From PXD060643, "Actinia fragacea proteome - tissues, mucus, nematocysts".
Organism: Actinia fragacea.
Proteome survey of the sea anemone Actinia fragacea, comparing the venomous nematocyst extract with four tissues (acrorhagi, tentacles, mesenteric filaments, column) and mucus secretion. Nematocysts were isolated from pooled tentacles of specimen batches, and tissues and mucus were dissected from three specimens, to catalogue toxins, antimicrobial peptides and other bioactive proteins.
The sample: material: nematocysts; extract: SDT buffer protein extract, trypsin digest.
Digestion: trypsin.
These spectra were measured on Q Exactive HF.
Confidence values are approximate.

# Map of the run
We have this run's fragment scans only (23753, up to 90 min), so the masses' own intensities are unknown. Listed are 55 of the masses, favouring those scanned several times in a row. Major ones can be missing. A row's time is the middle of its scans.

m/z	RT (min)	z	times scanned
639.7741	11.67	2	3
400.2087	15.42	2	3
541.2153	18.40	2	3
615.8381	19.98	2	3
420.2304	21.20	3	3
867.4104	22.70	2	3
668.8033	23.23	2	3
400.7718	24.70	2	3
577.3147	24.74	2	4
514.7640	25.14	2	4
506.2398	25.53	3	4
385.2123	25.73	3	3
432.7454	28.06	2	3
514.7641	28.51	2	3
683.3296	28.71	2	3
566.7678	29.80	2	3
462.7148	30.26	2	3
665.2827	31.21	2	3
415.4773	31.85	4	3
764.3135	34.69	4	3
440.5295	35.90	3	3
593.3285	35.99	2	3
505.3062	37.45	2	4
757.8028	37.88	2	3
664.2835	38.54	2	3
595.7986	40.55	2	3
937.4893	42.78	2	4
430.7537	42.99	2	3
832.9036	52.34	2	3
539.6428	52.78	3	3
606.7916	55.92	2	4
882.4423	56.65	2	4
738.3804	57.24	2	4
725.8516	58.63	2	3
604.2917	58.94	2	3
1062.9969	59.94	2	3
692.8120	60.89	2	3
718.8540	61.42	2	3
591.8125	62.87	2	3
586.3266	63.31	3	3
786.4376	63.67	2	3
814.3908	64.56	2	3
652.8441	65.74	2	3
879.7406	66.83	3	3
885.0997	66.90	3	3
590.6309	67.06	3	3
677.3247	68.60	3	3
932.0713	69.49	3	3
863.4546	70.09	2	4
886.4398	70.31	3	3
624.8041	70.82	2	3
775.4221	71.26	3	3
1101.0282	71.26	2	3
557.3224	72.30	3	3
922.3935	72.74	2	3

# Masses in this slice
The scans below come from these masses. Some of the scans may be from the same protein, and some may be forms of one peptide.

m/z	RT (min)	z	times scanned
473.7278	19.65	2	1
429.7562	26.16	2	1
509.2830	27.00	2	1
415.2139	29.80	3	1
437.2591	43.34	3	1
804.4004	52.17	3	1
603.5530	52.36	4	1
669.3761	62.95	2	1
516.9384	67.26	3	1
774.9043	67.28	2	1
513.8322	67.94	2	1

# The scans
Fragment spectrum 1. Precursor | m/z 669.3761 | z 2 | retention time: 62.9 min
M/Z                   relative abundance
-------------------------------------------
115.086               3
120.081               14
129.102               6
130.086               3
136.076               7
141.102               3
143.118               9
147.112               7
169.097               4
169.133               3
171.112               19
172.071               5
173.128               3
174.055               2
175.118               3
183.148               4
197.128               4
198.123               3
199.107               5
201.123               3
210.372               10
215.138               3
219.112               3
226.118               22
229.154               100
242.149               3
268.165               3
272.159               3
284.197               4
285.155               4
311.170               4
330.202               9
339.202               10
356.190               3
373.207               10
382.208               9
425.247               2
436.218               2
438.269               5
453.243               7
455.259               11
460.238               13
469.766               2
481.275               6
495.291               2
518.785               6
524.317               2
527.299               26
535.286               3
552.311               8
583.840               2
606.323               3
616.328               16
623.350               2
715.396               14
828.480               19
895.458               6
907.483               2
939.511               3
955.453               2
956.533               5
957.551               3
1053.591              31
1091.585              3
Assigned peaks: 229.154 -> y2 +PL; 330.202 -> y3 +T; 715.396 -> y7; 956.533 -> y10 +AVA; 169.097 -> b2 +AP; 268.165 -> b3 +V; 382.208 -> b4 +N; 453.243 -> b5 +A; 552.311 -> b6 +V; 623.350 -> b7 +A; 895.458 -> b10 +TNG; 939.511 -> y10-NH3; 436.218 -> b5-NH3; 535.286 -> b6-NH3; 606.323 -> b7-NH3; 1091.585 -> b12-H2O; 141.102 -> a2; 425.247 -> a5; 524.317 -> a6; 242.149 -> internal AVA; 272.159 -> internal VAT; 285.155 -> internal VNA; 311.170 -> internal PVN; 356.190 -> internal NAVA; 481.275 -> internal PVNAV
Interpretation: APVNAVATNGLTPL [99%]

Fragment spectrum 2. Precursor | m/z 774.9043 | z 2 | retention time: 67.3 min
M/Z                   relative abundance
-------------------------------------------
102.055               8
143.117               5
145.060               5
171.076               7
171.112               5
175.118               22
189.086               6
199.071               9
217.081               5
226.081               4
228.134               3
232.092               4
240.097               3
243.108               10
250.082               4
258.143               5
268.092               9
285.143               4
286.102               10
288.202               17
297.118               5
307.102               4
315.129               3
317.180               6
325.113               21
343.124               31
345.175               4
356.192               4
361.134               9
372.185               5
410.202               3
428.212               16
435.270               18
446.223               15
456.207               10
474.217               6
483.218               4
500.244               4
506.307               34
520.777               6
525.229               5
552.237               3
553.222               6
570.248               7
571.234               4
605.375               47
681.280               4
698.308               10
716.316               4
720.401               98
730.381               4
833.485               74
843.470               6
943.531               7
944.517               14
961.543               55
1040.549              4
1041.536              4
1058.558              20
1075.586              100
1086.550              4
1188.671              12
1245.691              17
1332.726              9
Assigned peaks: 175.118 -> y1 +R; 288.202 -> y2 +L; 435.270 -> y3 +F; 506.307 -> y4 +A; 605.375 -> y5 +V; 720.401 -> y6 +D; 833.485 -> y7 +I; 961.543 -> y8 +Q; 1075.586 -> y9 +N; 1188.671 -> y10 +L; 1245.691 -> y11 +G; 1332.726 -> y12 +S; 217.081 -> b2 +ES; 361.134 -> b4 +SG; 474.217 -> b5 +L; 716.316 -> b7 +NQ; 943.531 -> y8-H2O; 944.517 -> y8-NH3; 1058.558 -> y9-NH3; 199.071 -> b2-H2O; 286.102 -> b3-H2O; 343.124 -> b4-H2O; 456.207 -> b5-H2O; 570.248 -> b6-H2O; 571.234 -> b6-NH3; 698.308 -> b7-H2O; 102.055 -> a1; 189.086 -> a2; 446.223 -> a5; 143.117 -> internal GL-CO; 145.060 -> internal SG; 171.112 -> internal GL; 228.134 -> internal LN; 232.092 -> internal SSG; 243.108 -> internal NQ; 258.143 -> internal SGL; 345.175 -> internal SSGL; 356.192 -> internal LNQ; 372.185 -> internal SGLN
Interpretation: ESSGLNQIDVAFLR [99%]

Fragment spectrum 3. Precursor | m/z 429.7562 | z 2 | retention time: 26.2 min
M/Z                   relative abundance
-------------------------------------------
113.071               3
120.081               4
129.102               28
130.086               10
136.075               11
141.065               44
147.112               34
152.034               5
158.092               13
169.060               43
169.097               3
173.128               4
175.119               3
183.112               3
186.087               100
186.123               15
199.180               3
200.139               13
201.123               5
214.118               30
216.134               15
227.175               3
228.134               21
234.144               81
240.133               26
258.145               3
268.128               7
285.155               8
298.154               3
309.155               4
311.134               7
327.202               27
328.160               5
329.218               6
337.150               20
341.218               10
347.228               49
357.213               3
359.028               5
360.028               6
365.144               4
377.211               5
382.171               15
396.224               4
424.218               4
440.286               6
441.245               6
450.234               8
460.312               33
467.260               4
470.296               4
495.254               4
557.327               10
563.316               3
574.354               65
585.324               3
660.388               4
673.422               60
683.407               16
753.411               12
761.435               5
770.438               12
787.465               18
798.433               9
Assigned peaks: 147.112 -> y1 +K; 234.144 -> y2 +S; 347.228 -> y3 +L; 460.312 -> y4 +I; 574.354 -> y5 +N; 673.422 -> y6 +V; 787.465 -> y7 +N; 186.087 -> b2 +AN; 285.155 -> b3 +V; 129.102 -> y1-H2O; 130.086 -> y1-NH3; 216.134 -> y2-H2O; 329.218 -> y3-H2O; 557.327 -> y5-NH3; 770.438 -> y7-NH3; 169.060 -> b2-NH3; 268.128 -> b3-NH3; 382.171 -> b4-NH3; 495.254 -> b5-NH3; 158.092 -> a2; 173.128 -> internal LS-CO; 183.112 -> internal LS-H2O; 186.123 -> internal NV-CO; 199.180 -> internal IL-CO; 200.139 -> internal NI-CO; 201.123 -> internal LS; 214.118 -> internal NV; 227.175 -> internal IL; 228.134 -> internal NI; 327.202 -> internal VNI; 328.160 -> internal NVN; 341.218 -> internal NIL; 440.286 -> internal VNIL; 441.245 -> internal NVNI
Interpretation: ANVNILSK [99%]

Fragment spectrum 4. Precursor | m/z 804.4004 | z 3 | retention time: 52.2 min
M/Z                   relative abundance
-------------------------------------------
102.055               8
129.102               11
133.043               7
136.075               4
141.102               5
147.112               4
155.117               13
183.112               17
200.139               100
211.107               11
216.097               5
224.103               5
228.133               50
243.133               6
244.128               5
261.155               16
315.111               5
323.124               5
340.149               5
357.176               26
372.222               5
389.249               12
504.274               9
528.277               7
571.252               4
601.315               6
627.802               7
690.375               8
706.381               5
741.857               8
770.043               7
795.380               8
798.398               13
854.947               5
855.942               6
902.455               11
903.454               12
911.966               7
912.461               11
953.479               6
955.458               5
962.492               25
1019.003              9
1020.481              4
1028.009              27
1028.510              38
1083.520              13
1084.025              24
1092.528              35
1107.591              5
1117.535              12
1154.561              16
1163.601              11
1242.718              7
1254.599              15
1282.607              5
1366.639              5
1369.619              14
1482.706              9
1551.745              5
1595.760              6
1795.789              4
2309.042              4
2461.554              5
Assigned peaks: 147.112 -> y1 +K; 261.155 -> y2 +N; 389.249 -> y3 +K; 504.274 -> y4 +D; 690.375 -> y6 +SV; 902.455 -> y8 +PD; 1117.535 -> y11 +GAS; 1254.599 -> y12 +H; 627.802 -> y12^2; 1369.619 -> y13 +D; 1482.706 -> y14 +L; 741.857 -> y14^2; 798.398 -> y15^2 +L; 854.947 -> y16^2 +L; 911.966 -> y17^2 +N; 962.492 -> y18^2 +T; 1028.009 -> y19^2 +M; 1092.528 -> y20^2 +E; 228.133 -> b2 +NL; 357.176 -> b3 +E; 129.102 -> y1-H2O; 244.128 -> y2-NH3; 372.222 -> y3-NH3; 903.454 -> y17-NH3^2; 953.479 -> y18-H2O^2; 1019.003 -> y19-H2O^2; 1083.520 -> y20-H2O^2; 1084.025 -> y20-NH3^2; 211.107 -> b2-NH3; 340.149 -> b3-NH3; 571.252 -> b5-H2O; 795.380 -> b15-NH3^2; 200.139 -> a2; 216.097 -> internal TN; 243.133 -> internal LE; 102.055 -> immonium E; 912.461 -> y17^2 M+1; 1028.510 -> y19^2 M+1
Interpretation: NLEMTNLLLDHGASPDSVDKNK [99%]

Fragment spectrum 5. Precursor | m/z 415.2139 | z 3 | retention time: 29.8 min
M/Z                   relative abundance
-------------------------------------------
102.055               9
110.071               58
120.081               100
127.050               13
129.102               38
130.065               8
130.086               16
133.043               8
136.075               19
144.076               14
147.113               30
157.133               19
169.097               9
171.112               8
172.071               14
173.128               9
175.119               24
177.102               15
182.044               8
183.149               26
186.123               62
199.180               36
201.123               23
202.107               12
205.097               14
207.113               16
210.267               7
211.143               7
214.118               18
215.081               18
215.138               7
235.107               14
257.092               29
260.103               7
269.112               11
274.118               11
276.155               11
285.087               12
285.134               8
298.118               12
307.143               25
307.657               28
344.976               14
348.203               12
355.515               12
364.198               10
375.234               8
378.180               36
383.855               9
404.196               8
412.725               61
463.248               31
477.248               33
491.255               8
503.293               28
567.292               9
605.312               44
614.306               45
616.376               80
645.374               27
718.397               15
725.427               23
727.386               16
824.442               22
Assigned peaks: 147.113 -> y1 +K; 307.143 -> y2 +C(+57.02); 378.180 -> y3 +A; 477.248 -> y4 +V; 614.306 -> y5 +H; 307.657 -> y5^2; 727.386 -> y6 +L; 364.198 -> y6^2; 824.442 -> y7 +P; 412.725 -> y7^2; 463.248 -> y8^2 +T; 172.071 -> b2 +NG; 129.102 -> y1-H2O; 130.086 -> y1-NH3; 144.076 -> a2; 348.203 -> internal PLH; 110.071 -> immonium H; 120.081 -> immonium F; 133.043 -> immonium C(cam)
Interpretation: NGFTPLHVAC(+57.02)K [99%]

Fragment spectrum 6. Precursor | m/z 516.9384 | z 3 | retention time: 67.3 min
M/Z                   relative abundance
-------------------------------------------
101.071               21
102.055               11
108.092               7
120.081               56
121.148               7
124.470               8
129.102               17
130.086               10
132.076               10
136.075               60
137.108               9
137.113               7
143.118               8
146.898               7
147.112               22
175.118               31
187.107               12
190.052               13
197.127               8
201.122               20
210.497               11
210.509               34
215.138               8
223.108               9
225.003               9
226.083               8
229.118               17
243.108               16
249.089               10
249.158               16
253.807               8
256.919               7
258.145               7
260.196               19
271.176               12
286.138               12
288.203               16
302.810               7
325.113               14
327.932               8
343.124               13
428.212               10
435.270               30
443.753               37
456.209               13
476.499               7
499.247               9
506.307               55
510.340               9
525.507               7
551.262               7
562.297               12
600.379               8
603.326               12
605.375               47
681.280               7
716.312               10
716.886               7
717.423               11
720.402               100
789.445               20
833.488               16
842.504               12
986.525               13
Same neutral mass as scan 2, in a different charge state and at about the same time. Recurring here: scan 2's b7, y1, y2, y3, y4, y5, y6 and y7.
Assigned peaks: 175.118 -> y1 +R; 288.203 -> y2 +L; 435.270 -> y3 +F; 506.307 -> y4 +A; 605.375 -> y5 +V; 720.402 -> y6 +D; 833.488 -> y7 +I; 716.312 -> b7; 271.176 -> y2-NH3; 343.124 -> b4-H2O; 456.209 -> b5-H2O; 102.055 -> a1; 258.145 -> internal SGL; 286.138 -> internal DVA; 101.071 -> immonium Q; 120.081 -> immonium F
Interpretation: ESSGLNQIDVAFLR [99%]

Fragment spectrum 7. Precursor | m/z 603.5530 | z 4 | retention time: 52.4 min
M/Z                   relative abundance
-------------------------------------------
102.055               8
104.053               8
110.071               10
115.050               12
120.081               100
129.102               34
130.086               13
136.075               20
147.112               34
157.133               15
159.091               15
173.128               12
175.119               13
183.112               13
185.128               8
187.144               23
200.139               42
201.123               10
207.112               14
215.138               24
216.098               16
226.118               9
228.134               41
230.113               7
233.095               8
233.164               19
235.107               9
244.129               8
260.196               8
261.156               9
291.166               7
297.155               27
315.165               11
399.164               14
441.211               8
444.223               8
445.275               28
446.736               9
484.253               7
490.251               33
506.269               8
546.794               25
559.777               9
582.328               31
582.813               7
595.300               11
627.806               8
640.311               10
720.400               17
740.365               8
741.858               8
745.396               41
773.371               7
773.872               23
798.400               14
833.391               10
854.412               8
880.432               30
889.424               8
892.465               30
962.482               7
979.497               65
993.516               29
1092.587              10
Same neutral mass as scan 4, in a different charge state and at about the same time. Recurring here: scan 4's b2, y1, y2, y12^2, y14^2, y15^2 and y18^2.
Assigned peaks: 147.112 -> y1 +K; 261.156 -> y2 +N; 627.806 -> y12^2; 741.858 -> y14^2 +LD; 798.400 -> y15^2 +L; 962.482 -> y18^2 +TNL; 228.134 -> b2 +NL; 129.102 -> y1-H2O; 130.086 -> y1-NH3; 244.129 -> y2-NH3; 200.139 -> a2; 102.055 -> immonium E; 104.053 -> immonium M; 110.071 -> immonium H
Interpretation: NLEMTNLLLDHGASPDSVDKNK [90%]

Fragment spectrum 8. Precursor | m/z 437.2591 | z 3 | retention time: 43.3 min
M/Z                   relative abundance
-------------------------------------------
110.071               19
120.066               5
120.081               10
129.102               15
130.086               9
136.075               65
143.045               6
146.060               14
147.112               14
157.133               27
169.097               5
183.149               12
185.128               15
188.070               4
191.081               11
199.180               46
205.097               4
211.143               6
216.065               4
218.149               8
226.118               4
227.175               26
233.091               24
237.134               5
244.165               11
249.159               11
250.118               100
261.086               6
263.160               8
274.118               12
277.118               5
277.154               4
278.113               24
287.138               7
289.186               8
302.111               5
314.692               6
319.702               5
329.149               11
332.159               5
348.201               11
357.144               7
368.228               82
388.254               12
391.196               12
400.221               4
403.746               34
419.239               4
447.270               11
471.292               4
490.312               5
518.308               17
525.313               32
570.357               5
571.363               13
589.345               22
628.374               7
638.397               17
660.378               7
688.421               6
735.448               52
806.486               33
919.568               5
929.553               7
Assigned peaks: 147.112 -> y1 +K; 218.149 -> y2 +A; 289.186 -> y3 +A; 388.254 -> y4 +V; 525.313 -> y5 +H; 263.160 -> y5^2; 638.397 -> y6 +L; 319.702 -> y6^2; 735.448 -> y7 +P; 368.228 -> y7^2; 806.486 -> y8 +A; 403.746 -> y8^2; 919.568 -> y9 +I; 278.113 -> b2 +NY; 391.196 -> b3 +I; 129.102 -> y1-H2O; 130.086 -> y1-NH3; 261.086 -> b2-NH3; 250.118 -> a2; 157.133 -> internal IA-CO; 169.097 -> internal AP; 183.149 -> internal PL-CO; 185.128 -> internal IA; 199.180 -> internal II-CO; 211.143 -> internal PL; 227.175 -> internal II; 237.134 -> internal HV; 249.159 -> internal YI-CO; 277.154 -> internal YI; 348.201 -> internal PLH; 419.239 -> internal APLH; 447.270 -> internal PLHV; 518.308 -> internal PLHVA; 589.345 -> internal PLHVAA; 110.071 -> immonium H; 136.075 -> immonium Y
Interpretation: NYIIAPLHVAAK [99%]

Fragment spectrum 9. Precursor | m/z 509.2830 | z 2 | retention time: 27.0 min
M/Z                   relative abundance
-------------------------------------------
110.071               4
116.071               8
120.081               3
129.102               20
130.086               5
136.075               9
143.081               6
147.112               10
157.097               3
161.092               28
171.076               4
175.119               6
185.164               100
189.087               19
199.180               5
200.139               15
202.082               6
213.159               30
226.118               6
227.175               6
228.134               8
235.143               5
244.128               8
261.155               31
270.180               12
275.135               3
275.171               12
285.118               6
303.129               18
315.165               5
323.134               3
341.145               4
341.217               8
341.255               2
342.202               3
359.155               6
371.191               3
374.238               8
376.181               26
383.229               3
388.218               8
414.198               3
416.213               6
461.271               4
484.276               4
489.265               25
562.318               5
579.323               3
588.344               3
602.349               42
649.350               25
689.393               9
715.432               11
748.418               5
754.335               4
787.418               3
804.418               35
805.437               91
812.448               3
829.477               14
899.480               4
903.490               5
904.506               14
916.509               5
Assigned peaks: 147.112 -> y1 +K; 261.155 -> y2 +N; 376.181 -> y3 +D; 489.265 -> y4 +I; 602.349 -> y5 +L; 715.432 -> y6 +I; 829.477 -> y7 +N; 916.509 -> y8 +S; 189.087 -> b2 +TS; 303.129 -> b3 +N; 416.213 -> b4 +I; 129.102 -> y1-H2O; 130.086 -> y1-NH3; 244.128 -> y2-NH3; 359.155 -> y3-NH3; 812.448 -> y7-NH3; 899.480 -> y8-NH3; 171.076 -> b2-H2O; 285.118 -> b3-H2O; 161.092 -> a2; 275.135 -> a3; 388.218 -> a4; 315.165 -> internal SNI; 341.217 -> internal NIL; 342.202 -> internal LID
Interpretation: TSNILIDNK [99%]
Likely co-fragmented peptide: IVGVSTSVGAK (2+, m/z 509.30): 213.159 -> b2; 270.180 -> b3; 275.171 -> y3; 374.238 -> y4; 461.271 -> y5; 562.318 -> y6; 649.350 -> y7; 748.418 -> y8; 805.437 -> y9; 904.506 -> y10

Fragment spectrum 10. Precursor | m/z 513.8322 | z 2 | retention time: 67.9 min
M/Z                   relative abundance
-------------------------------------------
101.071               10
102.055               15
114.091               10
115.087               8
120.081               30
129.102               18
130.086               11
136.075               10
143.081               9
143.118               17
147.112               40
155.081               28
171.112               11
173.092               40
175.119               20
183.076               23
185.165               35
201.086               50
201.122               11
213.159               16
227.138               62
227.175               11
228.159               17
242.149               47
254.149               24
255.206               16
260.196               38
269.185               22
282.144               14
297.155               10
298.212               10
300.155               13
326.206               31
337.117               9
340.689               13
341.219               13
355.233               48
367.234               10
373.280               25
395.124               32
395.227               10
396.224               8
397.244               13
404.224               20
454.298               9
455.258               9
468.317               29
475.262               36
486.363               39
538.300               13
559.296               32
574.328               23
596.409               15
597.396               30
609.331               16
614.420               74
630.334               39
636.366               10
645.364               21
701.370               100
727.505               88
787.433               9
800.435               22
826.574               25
Assigned peaks: 147.112 -> y1 +K; 260.196 -> y2 +L; 373.280 -> y3 +L; 486.363 -> y4 +L; 614.420 -> y5 +Q; 727.505 -> y6 +I; 826.574 -> y7 +V; 201.086 -> b2 +EA; 300.155 -> b3 +V; 129.102 -> y1-H2O; 130.086 -> y1-NH3; 597.396 -> y5-NH3; 183.076 -> b2-H2O; 282.144 -> b3-H2O; 395.227 -> b4-H2O; 636.366 -> b6-H2O; 102.055 -> a1; 173.092 -> a2; 341.219 -> internal VIQ; 355.233 -> internal IQL; 454.298 -> internal VIQL; 468.317 -> internal IQLL; 101.071 -> immonium Q
Interpretation: EAVIQLLLK [99%]

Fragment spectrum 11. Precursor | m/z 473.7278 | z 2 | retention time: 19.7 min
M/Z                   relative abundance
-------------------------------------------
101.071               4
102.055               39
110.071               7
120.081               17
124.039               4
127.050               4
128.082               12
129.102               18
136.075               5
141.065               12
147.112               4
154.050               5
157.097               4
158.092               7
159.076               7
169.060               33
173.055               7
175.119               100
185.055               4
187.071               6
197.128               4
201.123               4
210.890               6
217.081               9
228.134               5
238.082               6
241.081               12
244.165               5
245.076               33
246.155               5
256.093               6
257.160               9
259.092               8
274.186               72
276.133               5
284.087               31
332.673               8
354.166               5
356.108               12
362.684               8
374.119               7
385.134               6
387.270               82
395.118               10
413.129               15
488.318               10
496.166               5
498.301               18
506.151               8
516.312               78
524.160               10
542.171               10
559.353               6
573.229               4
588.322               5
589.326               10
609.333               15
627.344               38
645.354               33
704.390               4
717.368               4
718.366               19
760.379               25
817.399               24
Assigned peaks: 175.119 -> y1 +R; 274.186 -> y2 +V; 387.270 -> y3 +L; 516.312 -> y4 +E; 645.354 -> y5 +E; 760.379 -> y6 +D; 817.399 -> y7 +G; 187.071 -> b2 +EG; 158.092 -> y1-NH3; 257.160 -> y2-NH3; 498.301 -> y4-H2O; 627.344 -> y5-H2O; 169.060 -> b2-H2O; 284.087 -> b3-H2O; 413.129 -> b4-H2O; 542.171 -> b5-H2O; 102.055 -> a1; 159.076 -> a2; 173.055 -> internal GD; 217.081 -> internal DE-CO; 241.081 -> internal EE-H2O; 245.076 -> internal DE; 259.092 -> internal EE; 356.108 -> internal DEE-H2O; 374.119 -> internal DEE
Interpretation: EGDEELVR [99%]

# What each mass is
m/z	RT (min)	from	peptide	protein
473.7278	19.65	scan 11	EGDEELVR	Ankyrin-3-like (A0A6P8H994)
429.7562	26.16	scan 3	ANVNILSK	Ankyrin-3-like (A0A6P8H994)
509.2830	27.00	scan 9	TSNILIDNK	Ankyrin-3-like (A0A6P8H994)
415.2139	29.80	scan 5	NGFTPLHVAC(+57.02)K	Ankyrin-3-like (A0A6P8H994)
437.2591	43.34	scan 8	NYIIAPLHVAAK	Ankyrin-3-like (A0A6P8H994)
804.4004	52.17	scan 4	NLEMTNLLLDHGASPDSVDKNK	Ankyrin-3-like (A0A6P8H994)
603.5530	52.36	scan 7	NLEMTNLLLDHGASPDSVDKNK	Ankyrin-3-like (A0A6P8H994)
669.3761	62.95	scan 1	APVNAVATNGLTPL	Ankyrin-3-like (A0A6P8H994)
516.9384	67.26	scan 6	ESSGLNQIDVAFLR	Ankyrin-3-like (A0A6P8H994)
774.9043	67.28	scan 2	ESSGLNQIDVAFLR	Ankyrin-3-like (A0A6P8H994)
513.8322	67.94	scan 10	EAVIQLLLK	Ankyrin-3-like (A0A6P8H994)

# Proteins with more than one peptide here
- Scans 1, 2, 3, 4, 5, 6, 7, 8, 9, 10 and 11: 9 peptides of Ankyrin-3-like (LOC116290152, A0A6P8H994, Actinia tenebrosa). These scans cover residues 5-18, 236-247, 319-341, 369-379, 383-391, 481-502, 512-519 and 526-533 of its 1627 residues.